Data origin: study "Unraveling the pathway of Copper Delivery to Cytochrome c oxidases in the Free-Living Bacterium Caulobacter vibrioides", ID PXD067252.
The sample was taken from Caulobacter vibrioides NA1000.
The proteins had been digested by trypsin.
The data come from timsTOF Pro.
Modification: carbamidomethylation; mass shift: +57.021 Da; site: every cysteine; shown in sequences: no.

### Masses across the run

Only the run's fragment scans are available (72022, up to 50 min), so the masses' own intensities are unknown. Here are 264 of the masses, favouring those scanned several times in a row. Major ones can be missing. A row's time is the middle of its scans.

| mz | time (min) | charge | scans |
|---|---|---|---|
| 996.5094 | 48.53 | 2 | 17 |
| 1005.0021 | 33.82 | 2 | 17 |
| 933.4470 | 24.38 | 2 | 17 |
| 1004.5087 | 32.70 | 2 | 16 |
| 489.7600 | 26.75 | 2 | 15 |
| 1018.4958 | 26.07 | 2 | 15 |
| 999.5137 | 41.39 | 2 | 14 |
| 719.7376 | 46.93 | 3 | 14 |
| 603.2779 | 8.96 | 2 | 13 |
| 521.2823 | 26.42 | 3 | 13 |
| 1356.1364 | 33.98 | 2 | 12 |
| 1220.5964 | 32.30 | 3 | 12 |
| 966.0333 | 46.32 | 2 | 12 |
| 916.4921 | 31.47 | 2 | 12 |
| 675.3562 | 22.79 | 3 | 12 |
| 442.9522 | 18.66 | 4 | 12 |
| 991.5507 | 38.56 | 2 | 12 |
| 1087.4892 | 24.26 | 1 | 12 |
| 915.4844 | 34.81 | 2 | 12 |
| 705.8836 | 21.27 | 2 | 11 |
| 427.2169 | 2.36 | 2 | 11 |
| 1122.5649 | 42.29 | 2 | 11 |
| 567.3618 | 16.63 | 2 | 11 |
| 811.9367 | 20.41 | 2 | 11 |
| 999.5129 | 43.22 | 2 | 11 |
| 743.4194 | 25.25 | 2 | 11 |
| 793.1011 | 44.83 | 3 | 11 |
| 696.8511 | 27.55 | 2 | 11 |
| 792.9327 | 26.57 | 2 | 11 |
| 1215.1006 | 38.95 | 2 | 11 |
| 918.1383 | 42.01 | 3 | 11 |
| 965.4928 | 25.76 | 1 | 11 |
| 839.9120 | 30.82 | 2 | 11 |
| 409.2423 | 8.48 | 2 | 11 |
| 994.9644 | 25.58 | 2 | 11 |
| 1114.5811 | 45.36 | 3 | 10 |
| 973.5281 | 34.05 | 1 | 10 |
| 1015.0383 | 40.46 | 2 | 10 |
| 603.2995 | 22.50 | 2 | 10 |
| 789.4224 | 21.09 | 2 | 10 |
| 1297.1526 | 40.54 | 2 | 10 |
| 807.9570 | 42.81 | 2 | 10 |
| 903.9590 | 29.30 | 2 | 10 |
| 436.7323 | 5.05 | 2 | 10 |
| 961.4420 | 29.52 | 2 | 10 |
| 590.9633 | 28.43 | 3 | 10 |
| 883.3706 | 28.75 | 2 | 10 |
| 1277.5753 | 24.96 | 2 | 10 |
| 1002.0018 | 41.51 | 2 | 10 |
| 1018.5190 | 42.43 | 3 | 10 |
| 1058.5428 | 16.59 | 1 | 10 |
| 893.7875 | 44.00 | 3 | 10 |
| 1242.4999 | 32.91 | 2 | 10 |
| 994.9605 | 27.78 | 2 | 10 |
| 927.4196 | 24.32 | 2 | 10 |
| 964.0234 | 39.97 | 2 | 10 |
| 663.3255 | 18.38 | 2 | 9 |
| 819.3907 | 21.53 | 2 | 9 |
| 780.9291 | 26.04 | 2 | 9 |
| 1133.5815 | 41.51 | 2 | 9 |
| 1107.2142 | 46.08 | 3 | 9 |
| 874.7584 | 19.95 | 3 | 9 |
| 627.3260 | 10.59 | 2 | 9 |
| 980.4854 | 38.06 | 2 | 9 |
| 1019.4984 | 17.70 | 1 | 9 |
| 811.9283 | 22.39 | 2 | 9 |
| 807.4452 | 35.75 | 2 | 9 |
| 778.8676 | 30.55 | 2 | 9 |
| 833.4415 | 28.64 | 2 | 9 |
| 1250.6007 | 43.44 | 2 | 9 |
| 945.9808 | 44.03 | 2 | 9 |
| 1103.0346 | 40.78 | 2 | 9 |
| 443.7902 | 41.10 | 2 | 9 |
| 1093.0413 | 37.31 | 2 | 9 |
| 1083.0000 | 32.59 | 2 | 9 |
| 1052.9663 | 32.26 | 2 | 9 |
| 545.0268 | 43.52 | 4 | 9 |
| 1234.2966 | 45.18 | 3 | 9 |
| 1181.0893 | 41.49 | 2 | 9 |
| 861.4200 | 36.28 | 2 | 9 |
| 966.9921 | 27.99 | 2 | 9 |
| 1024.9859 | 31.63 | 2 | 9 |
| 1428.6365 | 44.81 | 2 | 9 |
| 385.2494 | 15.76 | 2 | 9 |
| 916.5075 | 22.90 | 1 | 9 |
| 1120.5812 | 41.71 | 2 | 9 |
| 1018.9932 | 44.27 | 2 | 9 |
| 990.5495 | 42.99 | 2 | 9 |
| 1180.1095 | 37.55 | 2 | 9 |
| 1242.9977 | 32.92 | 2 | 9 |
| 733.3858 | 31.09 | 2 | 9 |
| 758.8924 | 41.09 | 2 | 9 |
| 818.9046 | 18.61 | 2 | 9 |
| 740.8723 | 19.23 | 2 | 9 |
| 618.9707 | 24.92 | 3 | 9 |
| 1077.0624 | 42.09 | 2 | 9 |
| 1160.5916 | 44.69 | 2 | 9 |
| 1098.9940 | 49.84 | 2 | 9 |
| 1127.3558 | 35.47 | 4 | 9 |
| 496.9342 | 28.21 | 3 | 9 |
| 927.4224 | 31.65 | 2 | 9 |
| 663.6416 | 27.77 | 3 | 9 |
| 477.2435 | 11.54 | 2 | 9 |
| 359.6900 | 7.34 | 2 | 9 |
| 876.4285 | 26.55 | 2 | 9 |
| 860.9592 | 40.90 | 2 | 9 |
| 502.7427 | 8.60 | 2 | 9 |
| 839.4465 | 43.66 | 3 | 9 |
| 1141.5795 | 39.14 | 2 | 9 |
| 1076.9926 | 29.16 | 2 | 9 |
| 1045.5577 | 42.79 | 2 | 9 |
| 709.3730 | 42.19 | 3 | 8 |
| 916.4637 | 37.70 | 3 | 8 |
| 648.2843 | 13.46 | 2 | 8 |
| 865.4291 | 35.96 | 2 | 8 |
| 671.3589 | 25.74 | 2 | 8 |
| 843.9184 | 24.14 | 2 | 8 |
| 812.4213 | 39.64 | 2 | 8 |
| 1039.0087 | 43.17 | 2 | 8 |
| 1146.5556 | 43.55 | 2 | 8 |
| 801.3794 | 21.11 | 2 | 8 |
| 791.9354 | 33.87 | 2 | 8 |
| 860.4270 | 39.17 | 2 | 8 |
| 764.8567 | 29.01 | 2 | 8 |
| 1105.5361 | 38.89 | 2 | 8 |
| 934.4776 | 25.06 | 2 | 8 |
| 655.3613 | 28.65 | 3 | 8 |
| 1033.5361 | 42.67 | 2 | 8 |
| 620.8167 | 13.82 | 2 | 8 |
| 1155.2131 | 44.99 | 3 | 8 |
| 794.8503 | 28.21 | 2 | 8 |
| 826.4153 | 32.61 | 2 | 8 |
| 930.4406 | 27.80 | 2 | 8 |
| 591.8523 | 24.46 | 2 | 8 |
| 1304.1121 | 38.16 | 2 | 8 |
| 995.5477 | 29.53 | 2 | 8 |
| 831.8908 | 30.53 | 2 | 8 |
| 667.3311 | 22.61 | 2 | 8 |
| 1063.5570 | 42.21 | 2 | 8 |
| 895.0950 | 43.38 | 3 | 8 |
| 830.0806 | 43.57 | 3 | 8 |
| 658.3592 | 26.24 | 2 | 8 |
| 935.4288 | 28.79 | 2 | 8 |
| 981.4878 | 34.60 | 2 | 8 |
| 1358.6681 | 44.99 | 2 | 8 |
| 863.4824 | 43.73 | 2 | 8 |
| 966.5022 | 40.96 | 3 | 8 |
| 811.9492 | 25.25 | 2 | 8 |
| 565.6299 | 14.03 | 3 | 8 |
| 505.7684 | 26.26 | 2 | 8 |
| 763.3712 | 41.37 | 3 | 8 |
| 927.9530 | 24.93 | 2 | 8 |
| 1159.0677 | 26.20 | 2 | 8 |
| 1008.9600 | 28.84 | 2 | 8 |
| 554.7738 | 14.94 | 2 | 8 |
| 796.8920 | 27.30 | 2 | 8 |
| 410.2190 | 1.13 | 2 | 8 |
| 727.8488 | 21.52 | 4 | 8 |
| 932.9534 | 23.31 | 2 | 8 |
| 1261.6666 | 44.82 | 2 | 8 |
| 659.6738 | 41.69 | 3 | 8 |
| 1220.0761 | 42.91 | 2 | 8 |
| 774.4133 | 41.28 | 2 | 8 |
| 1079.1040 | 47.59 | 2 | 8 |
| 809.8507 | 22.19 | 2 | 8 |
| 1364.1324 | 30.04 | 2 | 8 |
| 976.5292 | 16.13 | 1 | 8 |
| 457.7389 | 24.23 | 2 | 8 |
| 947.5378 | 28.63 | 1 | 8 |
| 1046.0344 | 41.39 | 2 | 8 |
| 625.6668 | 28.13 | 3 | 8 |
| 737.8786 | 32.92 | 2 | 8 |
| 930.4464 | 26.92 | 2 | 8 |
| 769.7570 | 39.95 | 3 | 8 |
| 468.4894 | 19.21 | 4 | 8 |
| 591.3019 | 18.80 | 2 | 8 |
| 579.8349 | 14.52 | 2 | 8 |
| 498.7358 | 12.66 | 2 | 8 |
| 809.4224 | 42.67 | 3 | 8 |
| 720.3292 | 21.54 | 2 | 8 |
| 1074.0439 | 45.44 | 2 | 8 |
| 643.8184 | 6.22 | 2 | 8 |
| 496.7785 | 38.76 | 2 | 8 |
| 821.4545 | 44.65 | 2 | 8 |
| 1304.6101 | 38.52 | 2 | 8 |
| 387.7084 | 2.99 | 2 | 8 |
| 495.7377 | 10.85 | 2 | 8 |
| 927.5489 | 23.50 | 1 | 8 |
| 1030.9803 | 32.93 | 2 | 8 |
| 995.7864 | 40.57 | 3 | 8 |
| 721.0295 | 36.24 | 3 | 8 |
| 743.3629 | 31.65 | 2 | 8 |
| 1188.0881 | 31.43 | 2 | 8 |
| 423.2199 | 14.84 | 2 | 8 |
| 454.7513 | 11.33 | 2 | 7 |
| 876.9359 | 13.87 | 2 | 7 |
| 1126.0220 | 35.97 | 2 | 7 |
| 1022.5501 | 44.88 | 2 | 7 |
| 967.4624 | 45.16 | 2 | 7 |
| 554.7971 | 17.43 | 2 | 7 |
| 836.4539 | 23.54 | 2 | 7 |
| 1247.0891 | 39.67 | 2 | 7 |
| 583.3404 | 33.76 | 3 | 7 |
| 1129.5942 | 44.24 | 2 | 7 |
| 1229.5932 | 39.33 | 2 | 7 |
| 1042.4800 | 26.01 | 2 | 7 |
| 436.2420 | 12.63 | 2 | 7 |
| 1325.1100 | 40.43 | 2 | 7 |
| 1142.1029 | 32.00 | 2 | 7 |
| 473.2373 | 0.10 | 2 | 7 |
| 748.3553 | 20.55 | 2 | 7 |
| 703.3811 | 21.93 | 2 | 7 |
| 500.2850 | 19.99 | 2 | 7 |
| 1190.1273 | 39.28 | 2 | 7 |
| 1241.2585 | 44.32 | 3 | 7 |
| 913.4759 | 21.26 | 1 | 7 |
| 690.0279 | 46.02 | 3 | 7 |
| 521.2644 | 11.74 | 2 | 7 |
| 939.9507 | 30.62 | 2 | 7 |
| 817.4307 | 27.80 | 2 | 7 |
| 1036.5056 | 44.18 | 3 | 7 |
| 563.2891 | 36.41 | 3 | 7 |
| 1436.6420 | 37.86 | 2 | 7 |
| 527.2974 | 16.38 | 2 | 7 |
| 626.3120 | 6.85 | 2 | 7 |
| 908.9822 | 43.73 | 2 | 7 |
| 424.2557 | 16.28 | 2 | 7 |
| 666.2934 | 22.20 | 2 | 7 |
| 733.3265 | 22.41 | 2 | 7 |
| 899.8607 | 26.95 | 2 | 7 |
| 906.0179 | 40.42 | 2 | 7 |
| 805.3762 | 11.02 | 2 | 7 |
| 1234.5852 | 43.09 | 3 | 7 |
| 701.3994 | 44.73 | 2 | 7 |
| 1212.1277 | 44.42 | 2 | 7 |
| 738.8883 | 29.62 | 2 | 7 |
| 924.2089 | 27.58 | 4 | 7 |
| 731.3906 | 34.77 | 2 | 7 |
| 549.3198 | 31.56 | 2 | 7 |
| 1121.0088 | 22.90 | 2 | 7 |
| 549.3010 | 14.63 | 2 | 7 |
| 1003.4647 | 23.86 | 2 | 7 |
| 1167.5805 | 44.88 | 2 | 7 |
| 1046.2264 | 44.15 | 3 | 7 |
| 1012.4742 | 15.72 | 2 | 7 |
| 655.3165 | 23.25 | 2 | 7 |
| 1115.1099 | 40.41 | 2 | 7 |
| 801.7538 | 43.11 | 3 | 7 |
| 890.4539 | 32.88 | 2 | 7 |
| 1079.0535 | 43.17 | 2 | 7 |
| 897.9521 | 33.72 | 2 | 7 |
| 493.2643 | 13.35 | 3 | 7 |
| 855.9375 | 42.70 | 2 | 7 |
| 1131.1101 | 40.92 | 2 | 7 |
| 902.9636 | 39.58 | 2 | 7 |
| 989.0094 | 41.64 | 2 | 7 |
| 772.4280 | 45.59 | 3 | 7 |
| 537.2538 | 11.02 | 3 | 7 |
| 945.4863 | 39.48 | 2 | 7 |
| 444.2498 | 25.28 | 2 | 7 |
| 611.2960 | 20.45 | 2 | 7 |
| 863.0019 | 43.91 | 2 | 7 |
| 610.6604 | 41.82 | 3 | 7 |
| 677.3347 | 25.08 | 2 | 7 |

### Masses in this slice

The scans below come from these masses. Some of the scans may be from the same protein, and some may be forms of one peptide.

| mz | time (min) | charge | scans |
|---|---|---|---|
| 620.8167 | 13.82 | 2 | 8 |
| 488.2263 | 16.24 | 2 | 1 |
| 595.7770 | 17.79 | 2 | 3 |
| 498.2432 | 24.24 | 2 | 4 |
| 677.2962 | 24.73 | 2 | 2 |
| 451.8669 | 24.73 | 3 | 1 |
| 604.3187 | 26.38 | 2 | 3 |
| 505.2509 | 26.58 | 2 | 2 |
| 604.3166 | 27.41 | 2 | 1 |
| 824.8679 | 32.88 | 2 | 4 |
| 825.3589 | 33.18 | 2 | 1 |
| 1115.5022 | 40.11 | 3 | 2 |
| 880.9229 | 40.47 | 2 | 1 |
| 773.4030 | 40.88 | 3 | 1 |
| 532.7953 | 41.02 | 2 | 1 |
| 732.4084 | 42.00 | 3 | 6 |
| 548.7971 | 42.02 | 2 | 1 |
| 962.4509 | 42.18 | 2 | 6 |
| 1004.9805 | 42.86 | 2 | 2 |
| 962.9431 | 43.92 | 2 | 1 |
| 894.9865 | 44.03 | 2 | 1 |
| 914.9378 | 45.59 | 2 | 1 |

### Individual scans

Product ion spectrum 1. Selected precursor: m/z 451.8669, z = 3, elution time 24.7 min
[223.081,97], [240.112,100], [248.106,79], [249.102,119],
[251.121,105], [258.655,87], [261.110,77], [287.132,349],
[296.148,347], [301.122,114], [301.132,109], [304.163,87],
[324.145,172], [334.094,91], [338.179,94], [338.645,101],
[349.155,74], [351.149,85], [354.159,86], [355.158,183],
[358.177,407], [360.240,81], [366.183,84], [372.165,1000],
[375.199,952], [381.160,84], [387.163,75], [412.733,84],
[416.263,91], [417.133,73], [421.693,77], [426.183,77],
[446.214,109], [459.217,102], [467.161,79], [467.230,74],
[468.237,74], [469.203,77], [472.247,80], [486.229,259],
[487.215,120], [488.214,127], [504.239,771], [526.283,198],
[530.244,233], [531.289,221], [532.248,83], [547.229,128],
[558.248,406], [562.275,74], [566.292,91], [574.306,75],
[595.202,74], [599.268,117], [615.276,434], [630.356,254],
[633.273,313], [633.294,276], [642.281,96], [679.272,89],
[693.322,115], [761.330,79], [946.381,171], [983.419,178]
Fragment ions:
mz,ion
304.163,y2
375.199,y3
504.239,y4
633.294,y5
372.165,b3
558.248,b4
287.132,y2-NH3
358.177,y3-NH3
486.229,y4-H2O
487.215,y4-NH3
615.276,y5-H2O
633.273,y9-NH3++
354.159,b3-H2O
301.132,YH internal
324.145,HW internal
Top candidate: AYHWYEEAER (prob. 0.99)
Source protein: Stalk cross-band protein StpA (stpA, A0A0H3CCF8)

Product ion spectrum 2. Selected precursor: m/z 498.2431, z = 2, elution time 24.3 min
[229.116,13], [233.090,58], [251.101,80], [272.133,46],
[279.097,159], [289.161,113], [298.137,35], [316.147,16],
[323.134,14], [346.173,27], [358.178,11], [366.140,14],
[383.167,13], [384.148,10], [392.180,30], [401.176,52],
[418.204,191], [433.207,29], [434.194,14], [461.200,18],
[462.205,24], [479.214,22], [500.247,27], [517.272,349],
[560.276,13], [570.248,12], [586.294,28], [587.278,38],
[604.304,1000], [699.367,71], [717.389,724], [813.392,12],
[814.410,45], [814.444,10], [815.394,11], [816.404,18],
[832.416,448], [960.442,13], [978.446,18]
Fragment ions:
mz,ion
289.161,y2
418.204,y3
517.272,y4
604.304,y5
717.389,y6
832.416,y7
279.097,b2
392.180,b3
479.214,b4
272.133,y2-NH3
401.176,y3-NH3
500.247,y4-NH3
586.294,y5-H2O
587.278,y5-NH3
814.410,y7-H2O
815.394,y7-NH3
461.200,b4-H2O
560.276,b5-H2O
251.101,a2
229.116,DL internal
298.137,DLS-H2O internal
316.147,DLS internal
Top candidate: YDLSVENR (prob. 0.99)
Source protein: Isocitrate dehydrogenase [NADP] (CCNA_02607, A0A0H3C9I5)

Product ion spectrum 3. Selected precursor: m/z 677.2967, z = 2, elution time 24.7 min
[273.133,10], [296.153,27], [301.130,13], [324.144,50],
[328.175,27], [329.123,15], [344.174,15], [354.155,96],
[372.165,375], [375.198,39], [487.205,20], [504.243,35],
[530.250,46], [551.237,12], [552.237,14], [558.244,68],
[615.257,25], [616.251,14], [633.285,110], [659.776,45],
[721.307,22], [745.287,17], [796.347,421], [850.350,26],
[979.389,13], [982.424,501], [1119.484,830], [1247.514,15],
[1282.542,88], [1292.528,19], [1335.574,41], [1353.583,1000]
Same neutral mass as scan 1, in a different charge state and at about the same time. Shared peaks include that scan's b3, b4, y3, y4 and y5.
Fragment ions:
mz,ion
375.198,y3
504.243,y4
633.285,y5
796.347,y6
982.424,y7
1119.484,y8
1282.542,y9
372.165,b3
558.244,b4
721.307,b5
850.350,b6
979.389,b7
616.251,y5-NH3
551.237,y8-H2O++
354.155,b3-H2O
344.174,a3
530.250,a4
1353.583,precursor
273.133,YH-CO internal
296.153,HW-CO internal
301.130,YH internal
324.144,HW internal
487.205,YHW internal
Top candidate: AYHWYEEAER (prob. 0.99)
Source protein: Stalk cross-band protein StpA (stpA, A0A0H3CCF8)

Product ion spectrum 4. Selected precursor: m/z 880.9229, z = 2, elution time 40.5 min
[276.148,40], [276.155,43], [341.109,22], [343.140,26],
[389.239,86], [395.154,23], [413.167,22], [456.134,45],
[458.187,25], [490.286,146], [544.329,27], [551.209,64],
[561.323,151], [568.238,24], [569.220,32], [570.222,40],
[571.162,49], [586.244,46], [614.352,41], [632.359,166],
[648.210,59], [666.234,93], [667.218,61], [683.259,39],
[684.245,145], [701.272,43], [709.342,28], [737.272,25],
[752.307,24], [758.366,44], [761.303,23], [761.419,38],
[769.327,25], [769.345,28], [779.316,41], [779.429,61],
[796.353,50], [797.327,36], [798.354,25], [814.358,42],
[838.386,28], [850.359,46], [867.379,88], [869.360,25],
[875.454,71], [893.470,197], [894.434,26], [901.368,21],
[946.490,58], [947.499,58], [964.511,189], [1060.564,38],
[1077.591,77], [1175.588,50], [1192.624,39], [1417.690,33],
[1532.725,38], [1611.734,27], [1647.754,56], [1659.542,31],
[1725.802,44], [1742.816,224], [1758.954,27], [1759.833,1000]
Fragment ions:
mz,ion
276.155,y2
389.239,y3
490.286,y4
561.323,y5
632.359,y6
779.429,y7
893.470,y8
964.511,y9
1077.591,y10
1192.624,y11
1417.690,y13
709.342,y13++
1532.725,y14
1647.754,y15
458.187,b4
569.220,b5
684.245,b6
797.327,b7
614.352,y6-H2O
761.419,y7-H2O
875.454,y8-H2O
946.490,y9-H2O
1060.564,y10-NH3
1175.588,y11-NH3
551.209,b5-H2O
666.234,b6-H2O
667.218,b6-NH3
779.316,b7-H2O
850.359,b8-H2O
341.109,DNQ(-nh3) internal
456.134,DDNQ(-nh3) internal
947.499,y9-H2O M+1
Top candidate: LDDNQ(-nh3)DLANFAATLEK (prob. 0.55) or LDDN(-nh3)QDLANFAATLEK (prob. 0.05) or something else (prob. 0.40)
The fragments leave the site open.
Source protein: Isocitrate dehydrogenase [NADP] (CCNA_02607, A0A0H3C9I5), if the peptide is right

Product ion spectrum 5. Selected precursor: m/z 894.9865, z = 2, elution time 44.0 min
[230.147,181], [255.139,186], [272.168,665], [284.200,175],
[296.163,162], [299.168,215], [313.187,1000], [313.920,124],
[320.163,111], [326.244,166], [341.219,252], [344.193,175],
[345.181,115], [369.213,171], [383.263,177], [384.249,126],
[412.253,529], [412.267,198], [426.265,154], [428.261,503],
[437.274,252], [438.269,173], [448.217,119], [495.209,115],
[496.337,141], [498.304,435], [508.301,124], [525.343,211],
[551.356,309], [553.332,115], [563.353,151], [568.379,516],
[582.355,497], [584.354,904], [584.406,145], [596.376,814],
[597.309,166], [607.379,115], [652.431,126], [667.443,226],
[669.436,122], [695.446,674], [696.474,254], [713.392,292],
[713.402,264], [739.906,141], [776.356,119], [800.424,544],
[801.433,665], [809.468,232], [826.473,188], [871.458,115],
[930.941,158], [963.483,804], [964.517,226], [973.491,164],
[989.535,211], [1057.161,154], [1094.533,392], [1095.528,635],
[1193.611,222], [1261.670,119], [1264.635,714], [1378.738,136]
Fragment ions:
mz,ion
272.168,y2
428.261,y4
584.354,y6
713.392,y7
800.424,y8
963.483,y9
1094.533,y10
1193.611,y11
597.309,y11++
1264.635,y12
313.187,b3
412.253,b4
525.343,b5
596.376,b6
695.446,b7
826.473,b8
989.535,b9
296.163,b3-NH3
809.468,b8-NH3
568.379,a6
326.244,LVL internal
341.219,QLV internal
383.263,VLAV internal
Top candidate: AQLVLAVMYSEGVGVPR (prob. 0.99)
Source protein: Stalk cross-band protein StpA (stpA, A0A0H3CCF8)

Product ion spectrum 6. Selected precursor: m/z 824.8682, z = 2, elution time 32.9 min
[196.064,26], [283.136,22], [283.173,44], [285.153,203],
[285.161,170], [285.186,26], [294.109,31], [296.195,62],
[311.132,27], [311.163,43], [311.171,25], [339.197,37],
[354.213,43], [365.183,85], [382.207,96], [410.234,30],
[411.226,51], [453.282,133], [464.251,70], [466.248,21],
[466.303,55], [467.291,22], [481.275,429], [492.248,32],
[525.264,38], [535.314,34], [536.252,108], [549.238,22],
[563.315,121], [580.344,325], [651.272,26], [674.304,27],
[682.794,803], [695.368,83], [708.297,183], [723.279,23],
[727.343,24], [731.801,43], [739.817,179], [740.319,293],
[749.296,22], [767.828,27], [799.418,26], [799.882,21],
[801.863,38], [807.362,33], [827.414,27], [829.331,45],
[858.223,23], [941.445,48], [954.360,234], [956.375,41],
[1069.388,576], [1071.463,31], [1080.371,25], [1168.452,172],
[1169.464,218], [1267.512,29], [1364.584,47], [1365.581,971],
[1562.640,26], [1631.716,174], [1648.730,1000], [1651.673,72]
Fragment ions:
mz,ion
536.252,y4
651.272,y5
708.297,y6
954.360,y8
1069.388,y9
1168.452,y10
1267.512,y11
1364.584,y12
682.794,y12++
739.817,y13++
285.153,b3
382.207,b4
481.275,b5
580.344,b6
695.368,b7
941.445,b9
365.183,b4-NH3
464.251,b5-NH3
563.315,b6-NH3
354.213,a4
453.282,a5
1648.730,precursor
296.195,PVV internal
311.171,NPV internal
740.319,y13++ M+1
1169.464,y10 M+1
Top candidate: VANPVVDMDGDEMTR (prob. 0.99)
Source protein: Isocitrate dehydrogenase [NADP] (CCNA_02607, A0A0H3C9I5)

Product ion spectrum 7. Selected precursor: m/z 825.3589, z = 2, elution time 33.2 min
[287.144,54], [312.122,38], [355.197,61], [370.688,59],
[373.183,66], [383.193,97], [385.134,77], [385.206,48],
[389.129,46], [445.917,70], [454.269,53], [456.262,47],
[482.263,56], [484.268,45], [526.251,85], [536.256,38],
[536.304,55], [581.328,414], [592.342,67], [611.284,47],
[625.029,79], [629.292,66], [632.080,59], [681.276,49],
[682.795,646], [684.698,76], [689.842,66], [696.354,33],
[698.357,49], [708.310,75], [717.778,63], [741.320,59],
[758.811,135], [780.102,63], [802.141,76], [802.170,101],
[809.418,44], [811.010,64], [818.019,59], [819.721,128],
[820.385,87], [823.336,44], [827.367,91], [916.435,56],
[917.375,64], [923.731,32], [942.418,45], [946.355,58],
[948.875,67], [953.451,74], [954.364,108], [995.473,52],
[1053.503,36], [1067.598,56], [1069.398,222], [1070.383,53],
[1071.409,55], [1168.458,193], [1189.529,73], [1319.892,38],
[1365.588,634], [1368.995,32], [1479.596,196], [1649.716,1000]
Relative to scan 6, the neutral mass is about 0.98 Da heavier. Recurring here: that scan's y4, y6, y8, y9, y10 and y12++. Shifted by that mass: scan 6's b4 to 383.193, b5 to 482.263, b6 to 581.328, b7 to 696.354, b9 to 942.418.
Fragment ions:
mz,ion
536.256,y4
708.310,y6
823.336,y7
954.364,y8
1069.398,y9
1168.458,y10
682.795,y12++
1479.596,y13
383.193,b4
482.263,b5
581.328,b6
696.354,b7
942.418,b9
355.197,a4
454.269,a5
1649.716,precursor
Top candidate: VAN(deam)PVVDMDGDEMTR (prob. 0.98)
Source protein: Isocitrate dehydrogenase [NADP] (CCNA_02607, A0A0H3C9I5)

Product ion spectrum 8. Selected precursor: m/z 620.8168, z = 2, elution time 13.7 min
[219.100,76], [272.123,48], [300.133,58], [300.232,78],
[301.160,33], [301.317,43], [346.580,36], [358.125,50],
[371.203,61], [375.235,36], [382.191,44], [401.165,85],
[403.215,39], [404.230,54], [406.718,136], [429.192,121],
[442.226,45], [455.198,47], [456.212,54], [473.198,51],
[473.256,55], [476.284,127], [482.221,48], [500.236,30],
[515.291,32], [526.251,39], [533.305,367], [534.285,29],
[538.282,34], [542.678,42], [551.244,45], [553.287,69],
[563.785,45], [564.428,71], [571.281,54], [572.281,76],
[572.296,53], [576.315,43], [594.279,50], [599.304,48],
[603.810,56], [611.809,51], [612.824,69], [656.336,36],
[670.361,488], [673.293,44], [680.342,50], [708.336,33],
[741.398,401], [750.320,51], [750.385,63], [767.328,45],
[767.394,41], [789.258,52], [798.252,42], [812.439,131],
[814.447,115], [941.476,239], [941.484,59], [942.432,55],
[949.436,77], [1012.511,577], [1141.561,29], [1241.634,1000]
Fragment ions:
mz,ion
375.235,y3
476.284,y4
533.305,y5
670.361,y6
741.398,y7
371.203,y7++
812.439,y8
406.718,y8++
941.476,y9
1012.511,y10
1141.561,y11
429.192,b4
500.236,b5
571.281,b6
708.336,b7
515.291,y5-H2O
482.221,b5-H2O
611.809,precursor-H2O++
272.123,AEA internal
401.165,EAEA internal
Top candidate: VEAEAAHGTVTR (prob. 0.99)
Source protein: Isocitrate dehydrogenase [NADP] (CCNA_02607, A0A0H3C9I5)

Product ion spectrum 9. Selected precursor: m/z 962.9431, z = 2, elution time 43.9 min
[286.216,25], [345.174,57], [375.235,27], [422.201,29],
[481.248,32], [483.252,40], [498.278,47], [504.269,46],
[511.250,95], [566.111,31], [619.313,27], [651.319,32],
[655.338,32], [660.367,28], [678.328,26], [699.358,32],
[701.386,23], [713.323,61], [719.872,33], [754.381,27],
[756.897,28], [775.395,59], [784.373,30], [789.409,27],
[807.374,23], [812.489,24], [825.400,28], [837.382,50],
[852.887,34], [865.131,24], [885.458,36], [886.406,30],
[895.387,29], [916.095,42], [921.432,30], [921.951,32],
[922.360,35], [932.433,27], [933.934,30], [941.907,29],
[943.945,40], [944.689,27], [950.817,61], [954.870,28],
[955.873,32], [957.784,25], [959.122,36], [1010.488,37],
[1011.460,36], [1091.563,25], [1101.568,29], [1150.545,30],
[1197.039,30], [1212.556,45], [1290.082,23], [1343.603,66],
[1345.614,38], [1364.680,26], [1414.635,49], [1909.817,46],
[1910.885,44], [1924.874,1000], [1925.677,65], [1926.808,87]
Fragment ions:
mz,ion
375.235,y3
504.269,y4
619.313,y5
1010.488,y8
1212.556,y10
1343.603,y11
1414.635,y12
511.250,b6
713.323,b8
784.373,b9
1924.874,precursor
Top candidate: APDAGVAMAMYN(deam)LDESIR (prob. 0.85) or something else (prob. 0.15)
Source protein: Isocitrate dehydrogenase [NADP] (CCNA_02607, A0A0H3C9I5)

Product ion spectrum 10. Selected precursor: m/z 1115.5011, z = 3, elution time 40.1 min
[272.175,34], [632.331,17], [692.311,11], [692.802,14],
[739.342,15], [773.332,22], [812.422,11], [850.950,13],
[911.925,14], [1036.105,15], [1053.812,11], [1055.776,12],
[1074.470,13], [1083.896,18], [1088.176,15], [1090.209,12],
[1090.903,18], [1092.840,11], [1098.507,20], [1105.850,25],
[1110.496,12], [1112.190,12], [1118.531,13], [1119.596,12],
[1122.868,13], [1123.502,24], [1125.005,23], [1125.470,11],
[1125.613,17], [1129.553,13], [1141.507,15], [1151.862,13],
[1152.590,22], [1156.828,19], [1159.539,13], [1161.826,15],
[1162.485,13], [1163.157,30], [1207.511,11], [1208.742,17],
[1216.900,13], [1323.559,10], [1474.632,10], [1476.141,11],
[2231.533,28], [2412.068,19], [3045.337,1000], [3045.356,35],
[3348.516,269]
Fragment ions:
mz,ion
632.331,y6
692.311,y13++
1125.005,y22++
2412.068,y23
1474.632,y27++
3045.337,y28
1098.507,b19++
272.175,a2
Top candidate: WIPPYEFYPPESPDSGVPHSDEADLSGEAR (prob. 0.60) or something else (prob. 0.40)
Source protein: Stalk cross-band protein StpA (stpA, A0A0H3CCF8), if the peptide is right

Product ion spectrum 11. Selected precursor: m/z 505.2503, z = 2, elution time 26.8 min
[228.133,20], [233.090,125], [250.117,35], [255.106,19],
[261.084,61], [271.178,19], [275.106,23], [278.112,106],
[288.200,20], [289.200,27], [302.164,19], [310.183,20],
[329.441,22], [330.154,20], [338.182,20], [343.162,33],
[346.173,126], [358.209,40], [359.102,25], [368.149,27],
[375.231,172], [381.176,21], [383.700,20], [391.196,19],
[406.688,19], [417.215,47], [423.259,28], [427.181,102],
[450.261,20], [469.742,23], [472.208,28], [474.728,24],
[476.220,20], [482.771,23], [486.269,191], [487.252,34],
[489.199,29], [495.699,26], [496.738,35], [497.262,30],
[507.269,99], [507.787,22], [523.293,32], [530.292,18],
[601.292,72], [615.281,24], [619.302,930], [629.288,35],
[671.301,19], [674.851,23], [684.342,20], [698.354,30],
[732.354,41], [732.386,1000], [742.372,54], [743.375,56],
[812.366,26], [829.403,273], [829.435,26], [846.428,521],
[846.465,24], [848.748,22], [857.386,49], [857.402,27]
Fragment ions:
mz,ion
288.200,y2
375.231,y3
619.302,y5
732.386,y6
846.428,y7
278.112,b2
391.196,b3
271.178,y2-NH3
358.209,y3-NH3
486.269,y4-H2O
487.252,y4-NH3
601.292,y5-H2O
829.403,y7-NH3
261.084,b2-NH3
489.199,b4-NH3
250.117,a2
496.738,precursor-NH3++
228.133,NL internal
343.162,NLD internal
Top candidate: YNLDESIR (prob. 0.99)
Source protein: Isocitrate dehydrogenase [NADP] (CCNA_02607, A0A0H3C9I5)

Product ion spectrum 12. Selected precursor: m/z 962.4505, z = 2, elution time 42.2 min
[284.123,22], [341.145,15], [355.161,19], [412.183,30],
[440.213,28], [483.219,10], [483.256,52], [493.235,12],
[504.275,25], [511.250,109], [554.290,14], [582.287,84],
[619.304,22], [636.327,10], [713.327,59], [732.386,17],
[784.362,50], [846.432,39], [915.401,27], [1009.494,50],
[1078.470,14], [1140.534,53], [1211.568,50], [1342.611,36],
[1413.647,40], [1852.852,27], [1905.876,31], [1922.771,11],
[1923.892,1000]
Relative to scan 9, the neutral mass is about 0.99 Da lighter. Shared peaks include scan 9's b6, b8, b9, y4 and y5. Shifted by that mass: scan 9's y8 to 1009.494, y10 to 1211.568, y11 to 1342.611, y12 to 1413.647.
Fragment ions:
mz,ion
504.275,y4
619.304,y5
732.386,y6
846.432,y7
1009.494,y8
1140.534,y9
1211.568,y10
1342.611,y11
1413.647,y12
1852.852,y17
284.123,b3
355.161,b4
412.183,b5
511.250,b6
582.287,b7
713.327,b8
784.362,b9
915.401,b10
1078.470,b11
493.235,b6-H2O
483.256,a6
554.290,a7
1923.892,precursor
341.145,PDAG internal
440.213,PDAGV internal
Top candidate: APDAGVAMAMYNLDESIR (prob. 0.99)
Source protein: Isocitrate dehydrogenase [NADP] (CCNA_02607, A0A0H3C9I5)

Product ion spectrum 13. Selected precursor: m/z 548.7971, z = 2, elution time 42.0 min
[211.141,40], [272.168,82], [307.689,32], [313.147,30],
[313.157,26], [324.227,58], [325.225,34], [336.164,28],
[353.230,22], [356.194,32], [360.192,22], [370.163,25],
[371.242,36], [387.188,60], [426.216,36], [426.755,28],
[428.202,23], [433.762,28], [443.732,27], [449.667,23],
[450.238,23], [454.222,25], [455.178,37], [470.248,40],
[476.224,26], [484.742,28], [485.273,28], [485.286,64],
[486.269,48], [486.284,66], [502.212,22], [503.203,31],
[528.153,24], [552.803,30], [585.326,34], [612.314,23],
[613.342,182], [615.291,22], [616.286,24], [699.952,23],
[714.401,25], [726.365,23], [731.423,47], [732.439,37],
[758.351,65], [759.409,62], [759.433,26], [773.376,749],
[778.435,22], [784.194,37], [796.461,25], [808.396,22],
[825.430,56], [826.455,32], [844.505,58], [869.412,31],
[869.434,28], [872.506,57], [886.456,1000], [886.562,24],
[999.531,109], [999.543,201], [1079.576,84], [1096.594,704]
Fragment ions:
mz,ion
272.168,y2
371.242,y3
485.286,y4
613.342,y5
773.376,y6
387.188,y6++
886.456,y7
443.732,y7++
999.543,y8
211.141,b2
324.227,b3
612.314,b5
726.365,b6
825.430,b7
353.230,y3-H2O
869.434,y7-NH3
808.396,b7-NH3
1096.594,precursor
Top candidate: PIICQNVPR (prob. 0.99)
Source protein: Isocitrate dehydrogenase [NADP] (CCNA_02607, A0A0H3C9I5)

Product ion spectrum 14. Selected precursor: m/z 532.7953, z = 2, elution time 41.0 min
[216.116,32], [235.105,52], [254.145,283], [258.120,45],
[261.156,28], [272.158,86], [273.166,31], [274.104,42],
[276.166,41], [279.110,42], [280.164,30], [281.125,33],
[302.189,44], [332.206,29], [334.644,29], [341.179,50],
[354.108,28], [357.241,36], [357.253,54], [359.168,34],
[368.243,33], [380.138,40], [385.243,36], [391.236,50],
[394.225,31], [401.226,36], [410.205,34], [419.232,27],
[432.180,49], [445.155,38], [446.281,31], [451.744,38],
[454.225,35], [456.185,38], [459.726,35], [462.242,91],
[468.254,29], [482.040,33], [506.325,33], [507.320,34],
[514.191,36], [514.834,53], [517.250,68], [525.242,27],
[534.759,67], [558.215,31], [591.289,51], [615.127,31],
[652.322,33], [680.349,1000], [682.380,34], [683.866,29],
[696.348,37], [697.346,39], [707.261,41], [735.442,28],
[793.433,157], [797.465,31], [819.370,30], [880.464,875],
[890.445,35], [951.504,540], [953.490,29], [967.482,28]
Fragment ions:
mz,ion
276.166,y2
462.242,y3
680.349,y5
793.433,y6
880.464,y7
951.504,y8
272.158,b3
385.243,b4
261.156,IF internal
359.168,AWT internal
Top candidate: IASIFAWTR (prob. 0.99)
Source protein: Isocitrate dehydrogenase [NADP] (CCNA_02607, A0A0H3C9I5)

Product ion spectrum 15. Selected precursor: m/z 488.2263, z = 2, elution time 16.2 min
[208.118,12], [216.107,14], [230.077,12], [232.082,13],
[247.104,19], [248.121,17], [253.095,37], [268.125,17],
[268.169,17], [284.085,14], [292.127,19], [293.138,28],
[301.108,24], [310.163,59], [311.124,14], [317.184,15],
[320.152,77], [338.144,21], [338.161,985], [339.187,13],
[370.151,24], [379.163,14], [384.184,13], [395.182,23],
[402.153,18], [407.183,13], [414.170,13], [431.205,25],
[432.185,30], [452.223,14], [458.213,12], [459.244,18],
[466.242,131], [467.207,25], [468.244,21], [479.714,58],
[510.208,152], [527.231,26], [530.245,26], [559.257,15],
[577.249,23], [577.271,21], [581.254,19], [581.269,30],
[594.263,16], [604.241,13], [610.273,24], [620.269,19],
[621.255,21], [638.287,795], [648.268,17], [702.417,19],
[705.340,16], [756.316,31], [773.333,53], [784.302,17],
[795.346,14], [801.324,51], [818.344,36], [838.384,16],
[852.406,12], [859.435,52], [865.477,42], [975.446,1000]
Fragment ions: no ion series assigned
Top candidate: unassigned

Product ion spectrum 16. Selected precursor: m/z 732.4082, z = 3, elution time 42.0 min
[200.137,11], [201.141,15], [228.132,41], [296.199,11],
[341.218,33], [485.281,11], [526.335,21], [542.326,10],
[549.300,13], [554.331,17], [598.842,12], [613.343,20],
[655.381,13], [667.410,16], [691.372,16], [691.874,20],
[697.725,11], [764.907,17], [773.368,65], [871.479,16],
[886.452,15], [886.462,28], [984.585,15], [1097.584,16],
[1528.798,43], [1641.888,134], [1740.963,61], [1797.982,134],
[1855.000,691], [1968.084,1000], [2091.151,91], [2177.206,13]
Relative to scan 13, the neutral mass is about 1098.62 Da heavier. The peaks in common include scan 13's y4, y5, y6 and y7.
Fragment ions:
mz,ion
485.281,y4
613.343,y5
773.368,y6
886.452,y7
691.372,y11++
1528.798,y12
764.907,y12++
1641.888,y13
1740.963,y14
1797.982,y15
1855.000,y16
1968.084,y17
228.132,b2
341.218,b3
554.331,b6
667.410,b7
598.842,b11++
655.381,b12++
200.137,a2
526.335,a6
691.874,y11++ M+1
Top candidate: NILGGVIFREPIICQNVPR (prob. 0.99)
Source protein: Isocitrate dehydrogenase [NADP] (CCNA_02607, A0A0H3C9I5)

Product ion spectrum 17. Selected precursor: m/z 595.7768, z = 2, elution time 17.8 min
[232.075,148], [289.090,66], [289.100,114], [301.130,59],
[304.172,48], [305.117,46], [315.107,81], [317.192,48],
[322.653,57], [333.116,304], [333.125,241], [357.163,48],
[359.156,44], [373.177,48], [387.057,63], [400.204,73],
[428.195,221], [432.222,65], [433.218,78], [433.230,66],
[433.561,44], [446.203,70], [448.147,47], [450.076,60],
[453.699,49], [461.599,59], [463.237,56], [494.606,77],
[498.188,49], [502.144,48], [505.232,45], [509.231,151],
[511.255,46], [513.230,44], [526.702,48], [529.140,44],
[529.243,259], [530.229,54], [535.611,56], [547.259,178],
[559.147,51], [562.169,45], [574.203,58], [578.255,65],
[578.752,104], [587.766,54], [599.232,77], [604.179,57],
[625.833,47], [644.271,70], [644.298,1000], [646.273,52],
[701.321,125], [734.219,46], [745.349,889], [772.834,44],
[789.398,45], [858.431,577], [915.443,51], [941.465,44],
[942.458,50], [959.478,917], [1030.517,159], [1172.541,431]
Fragment ions:
mz,ion
432.222,y3
322.653,y5++
745.349,y6
373.177,y6++
858.431,y7
959.478,y8
1030.517,y9
232.075,b2
333.125,b3
446.203,b4
547.259,b5
644.298,b6
941.465,y8-H2O
942.458,y8-NH3
315.107,b3-H2O
428.195,b4-H2O
529.243,b5-H2O
Top candidate: CATITPDEQR (prob. 0.99)
Source protein: Isocitrate dehydrogenase [NADP] (CCNA_02607, A0A0H3C9I5)

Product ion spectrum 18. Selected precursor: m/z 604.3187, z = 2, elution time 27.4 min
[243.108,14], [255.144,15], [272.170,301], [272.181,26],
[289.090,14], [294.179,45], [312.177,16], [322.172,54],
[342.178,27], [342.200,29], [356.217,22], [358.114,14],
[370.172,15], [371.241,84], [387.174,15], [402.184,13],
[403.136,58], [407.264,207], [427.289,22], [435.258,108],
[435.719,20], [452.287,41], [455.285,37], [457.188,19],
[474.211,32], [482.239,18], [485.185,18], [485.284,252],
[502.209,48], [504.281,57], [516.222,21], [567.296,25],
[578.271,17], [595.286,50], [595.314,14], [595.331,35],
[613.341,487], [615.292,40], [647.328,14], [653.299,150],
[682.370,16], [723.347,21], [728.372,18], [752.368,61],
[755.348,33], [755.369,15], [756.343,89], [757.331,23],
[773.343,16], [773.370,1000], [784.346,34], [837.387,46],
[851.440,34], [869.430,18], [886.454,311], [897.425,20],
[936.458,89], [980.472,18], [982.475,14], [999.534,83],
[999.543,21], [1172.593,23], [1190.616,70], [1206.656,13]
Compared with scan 13, this peptide measures about 111.04 Da heavier. The peaks in common include that scan's y2, y3, y4, y5, y6, y7 and y8. Shifted by that mass: scan 13's b3 to 435.258 (b4 here), b5 to 723.347 (b6 here), b7 to 936.458 (b8 here).
Fragment ions:
mz,ion
272.170,y2
371.241,y3
485.284,y4
613.341,y5
773.370,y6
886.454,y7
999.543,y8
322.172,b3
435.258,b4
595.286,b5
723.347,b6
837.387,b7
936.458,b8
255.144,y2-NH3
756.343,y6-NH3
869.430,y7-NH3
294.179,a3
407.264,a4
567.296,a5
595.314,precursor-H2O++
243.108,QN internal
342.178,QNV internal
403.136,CQN internal
502.209,CQNV internal
516.222,ICQN internal
Top candidate: (pyro)-EPIICQNVPR (prob. 0.75) or something else (prob. 0.25)
Source protein: Isocitrate dehydrogenase [NADP] (CCNA_02607, A0A0H3C9I5), if the peptide is right

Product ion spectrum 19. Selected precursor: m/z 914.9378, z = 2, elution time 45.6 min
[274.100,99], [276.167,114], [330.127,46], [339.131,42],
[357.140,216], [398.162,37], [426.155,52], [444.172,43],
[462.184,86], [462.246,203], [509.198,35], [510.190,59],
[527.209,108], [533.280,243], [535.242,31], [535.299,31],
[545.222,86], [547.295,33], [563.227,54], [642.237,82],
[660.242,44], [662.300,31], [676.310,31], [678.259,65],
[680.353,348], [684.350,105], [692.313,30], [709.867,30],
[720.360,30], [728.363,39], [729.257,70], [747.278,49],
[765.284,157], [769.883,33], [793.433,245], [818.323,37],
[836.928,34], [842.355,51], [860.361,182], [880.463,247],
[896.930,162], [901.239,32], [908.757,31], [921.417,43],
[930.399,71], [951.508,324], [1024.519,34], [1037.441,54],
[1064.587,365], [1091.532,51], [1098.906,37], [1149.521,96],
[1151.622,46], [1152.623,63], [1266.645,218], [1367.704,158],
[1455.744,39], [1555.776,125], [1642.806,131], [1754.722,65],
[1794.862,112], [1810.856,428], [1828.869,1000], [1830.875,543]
Compared with scan 14, the neutral mass is about 764.29 Da heavier. Shared peaks include scan 14's y2, y3, y5, y6, y7 and y8. Shifted by that mass: that scan's b4 to 1149.521 (b12 here).
Fragment ions:
mz,ion
276.167,y2
462.246,y3
533.280,y4
680.353,y5
793.433,y6
880.463,y7
951.508,y8
1064.587,y9
1151.622,y10
1266.645,y11
1367.704,y12
684.350,y12++
1555.776,y14
1642.806,y15
274.100,b3
462.184,b5
563.227,b6
678.259,b7
765.284,b8
1149.521,b12
769.883,y14-NH3++
357.140,b4-H2O
444.172,b5-H2O
545.222,b6-H2O
660.242,b7-H2O
747.278,b8-H2O
860.361,b9-H2O
1828.869,precursor
1152.623,y10 M+1
Top candidate: GESTSTN(deam)SIASIFAWTR (prob. 0.99)
Source protein: Isocitrate dehydrogenase [NADP] (CCNA_02607, A0A0H3C9I5)

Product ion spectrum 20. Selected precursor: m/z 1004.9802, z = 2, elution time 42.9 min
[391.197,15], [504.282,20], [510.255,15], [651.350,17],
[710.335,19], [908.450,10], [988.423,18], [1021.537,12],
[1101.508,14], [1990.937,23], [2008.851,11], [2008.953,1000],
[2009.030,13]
Fragment ions:
mz,ion
510.255,y4
710.335,y6
988.423,y8
1101.508,y9
391.197,b3
504.282,b4
651.350,b5
908.450,b7
1021.537,b8
2008.953,precursor
Top candidate: FKDIFQEIYDAEYAEK (prob. 0.90)
Source protein: Isocitrate dehydrogenase [NADP] (CCNA_02607, A0A0H3C9I5)

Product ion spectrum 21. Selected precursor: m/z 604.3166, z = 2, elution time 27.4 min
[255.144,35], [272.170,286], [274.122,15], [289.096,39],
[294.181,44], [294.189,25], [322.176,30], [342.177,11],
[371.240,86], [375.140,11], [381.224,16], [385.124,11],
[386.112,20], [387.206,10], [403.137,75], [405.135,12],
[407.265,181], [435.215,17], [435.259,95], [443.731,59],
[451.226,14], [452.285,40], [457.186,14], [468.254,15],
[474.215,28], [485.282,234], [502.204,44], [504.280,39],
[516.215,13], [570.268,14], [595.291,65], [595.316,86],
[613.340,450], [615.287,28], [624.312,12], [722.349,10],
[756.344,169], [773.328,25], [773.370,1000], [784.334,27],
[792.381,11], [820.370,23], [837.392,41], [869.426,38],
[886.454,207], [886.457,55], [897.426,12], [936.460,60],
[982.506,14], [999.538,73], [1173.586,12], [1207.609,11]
Relative to scan 13, this peptide measures about 111.04 Da heavier. Shared peaks include scan 13's y2, y3, y4, y5, y6, y7, y7++ and y8. Shifted by that mass: that scan's b2 to 322.176 (b3 here), b3 to 435.259 (b4 here), b6 to 837.392 (b7 here), b7 to 936.460 (b8 here).
Fragment ions:
mz,ion
272.170,y2
371.240,y3
485.282,y4
613.340,y5
773.370,y6
886.457,y7
443.731,y7++
999.538,y8
322.176,b3
435.259,b4
595.291,b5
837.392,b7
936.460,b8
255.144,y2-NH3
468.254,y4-NH3
756.344,y6-NH3
869.426,y7-NH3
435.215,y7-NH3++
982.506,y8-NH3
820.370,b7-NH3
294.181,a3
407.265,a4
274.122,IC internal
289.096,CQ internal
342.177,QNV internal
387.206,IIC internal
403.137,CQN internal
502.204,CQNV internal
Top candidate: (pyro)-EPIICQNVPR (prob. 0.75) or something else (prob. 0.25)
Source protein: Isocitrate dehydrogenase [NADP] (CCNA_02607, A0A0H3C9I5), if the peptide is right

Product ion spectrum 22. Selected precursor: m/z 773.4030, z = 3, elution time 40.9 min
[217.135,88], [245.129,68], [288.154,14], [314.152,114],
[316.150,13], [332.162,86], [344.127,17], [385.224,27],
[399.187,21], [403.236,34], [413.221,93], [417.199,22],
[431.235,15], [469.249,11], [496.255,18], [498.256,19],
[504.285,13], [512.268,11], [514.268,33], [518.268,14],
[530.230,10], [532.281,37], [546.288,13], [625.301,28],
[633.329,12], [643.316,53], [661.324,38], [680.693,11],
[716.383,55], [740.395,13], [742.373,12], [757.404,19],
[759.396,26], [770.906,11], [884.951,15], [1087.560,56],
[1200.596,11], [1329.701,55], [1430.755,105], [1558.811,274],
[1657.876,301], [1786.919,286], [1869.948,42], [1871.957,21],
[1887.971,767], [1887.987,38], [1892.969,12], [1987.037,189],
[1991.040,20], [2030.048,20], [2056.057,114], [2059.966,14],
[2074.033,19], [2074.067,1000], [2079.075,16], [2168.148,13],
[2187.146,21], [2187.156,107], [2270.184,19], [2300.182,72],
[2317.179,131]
Fragment ions:
mz,ion
757.404,y7
1329.701,y12
1430.755,y13
1558.811,y14
1657.876,y15
1786.919,y16
1887.971,y17
1987.037,y18
2074.067,y19
2187.156,y20
245.129,b2
332.162,b3
431.235,b4
532.281,b5
661.324,b6
1871.957,b17
770.906,y14-H2O++
884.951,y16-H2O++
1869.948,y17-H2O
2056.057,y19-H2O
314.152,b3-H2O
413.221,b4-H2O
514.268,b5-H2O
643.316,b6-H2O
742.373,b7-H2O
217.135,a2
403.236,a4
504.285,a5
633.329,a6
288.154,SVT internal
417.199,SVTE internal
469.249,RPNT internal
Top candidate: MLSVTEVQTLQSMIGRPNTGR (prob. 0.99)
Source protein: Stalk cross-band protein StpA (stpA, A0A0H3CCF8)

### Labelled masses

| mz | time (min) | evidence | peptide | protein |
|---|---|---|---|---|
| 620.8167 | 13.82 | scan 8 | VEAEAAHGTVTR | Isocitrate dehydrogenase [NADP] (A0A0H3C9I5) |
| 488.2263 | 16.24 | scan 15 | unknown | - |
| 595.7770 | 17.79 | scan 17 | CATITPDEQR | Isocitrate dehydrogenase [NADP] (A0A0H3C9I5) |
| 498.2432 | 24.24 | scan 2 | YDLSVENR | Isocitrate dehydrogenase [NADP] (A0A0H3C9I5) |
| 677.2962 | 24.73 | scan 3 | AYHWYEEAER | stpA |
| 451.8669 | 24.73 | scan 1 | AYHWYEEAER | stpA |
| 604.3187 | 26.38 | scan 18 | (pyro)-EPIICQNVPR (uncertain) | Isocitrate dehydrogenase [NADP] (A0A0H3C9I5), if the peptide is right |
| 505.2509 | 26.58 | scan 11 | YNLDESIR | Isocitrate dehydrogenase [NADP] (A0A0H3C9I5) |
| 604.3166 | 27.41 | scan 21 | (pyro)-EPIICQNVPR (uncertain) | Isocitrate dehydrogenase [NADP] (A0A0H3C9I5), if the peptide is right |
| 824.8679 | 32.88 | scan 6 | VANPVVDMDGDEMTR | Isocitrate dehydrogenase [NADP] (A0A0H3C9I5) |
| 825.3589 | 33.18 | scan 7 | VAN(deam)PVVDMDGDEMTR | Isocitrate dehydrogenase [NADP] (A0A0H3C9I5) |
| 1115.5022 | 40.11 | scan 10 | WIPPYEFYPPESPDSGVPHSDEADLSGEAR (uncertain) | stpA, if the peptide is right |
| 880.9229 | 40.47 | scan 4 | LDDNQ(-nh3)DLANFAATLEK (uncertain) | Isocitrate dehydrogenase [NADP] (A0A0H3C9I5), if the peptide is right |
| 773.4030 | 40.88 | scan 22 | MLSVTEVQTLQSMIGRPNTGR | stpA |
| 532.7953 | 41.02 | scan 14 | IASIFAWTR | Isocitrate dehydrogenase [NADP] (A0A0H3C9I5) |
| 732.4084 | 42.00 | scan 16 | NILGGVIFREPIICQNVPR | Isocitrate dehydrogenase [NADP] (A0A0H3C9I5) |
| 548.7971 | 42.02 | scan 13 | PIICQNVPR | Isocitrate dehydrogenase [NADP] (A0A0H3C9I5) |
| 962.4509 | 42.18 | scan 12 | APDAGVAMAMYNLDESIR | Isocitrate dehydrogenase [NADP] (A0A0H3C9I5) |
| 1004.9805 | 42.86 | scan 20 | FKDIFQEIYDAEYAEK | Isocitrate dehydrogenase [NADP] (A0A0H3C9I5) |
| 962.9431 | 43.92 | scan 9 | APDAGVAMAMYN(deam)LDESIR | Isocitrate dehydrogenase [NADP] (A0A0H3C9I5) |
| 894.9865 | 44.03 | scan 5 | AQLVLAVMYSEGVGVPR | stpA |
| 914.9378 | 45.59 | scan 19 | GESTSTN(deam)SIASIFAWTR | Isocitrate dehydrogenase [NADP] (A0A0H3C9I5) |

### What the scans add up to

- Scans 1, 3, 5 and 22: 3 peptides of Stalk cross-band protein StpA (stpA, A0A0H3CCF8). These scans cover residues 355-375, 396-412 and 417-426 of its 533 residues. Scan 10 may belong here too.
- Scans 2, 6, 7, 8, 9, 11, 12, 13, 14, 16, 17, 19 and 20: 11 peptides of Isocitrate dehydrogenase [NADP] (CCNA_02607, A0A0H3C9I5). These scans cover residues 6-20, 42-49, 73-82, 101-119, 171-188, 221-236, 301-312 and 320-336 of its 403 residues. Scans 4, 18 and 21 may belong here too.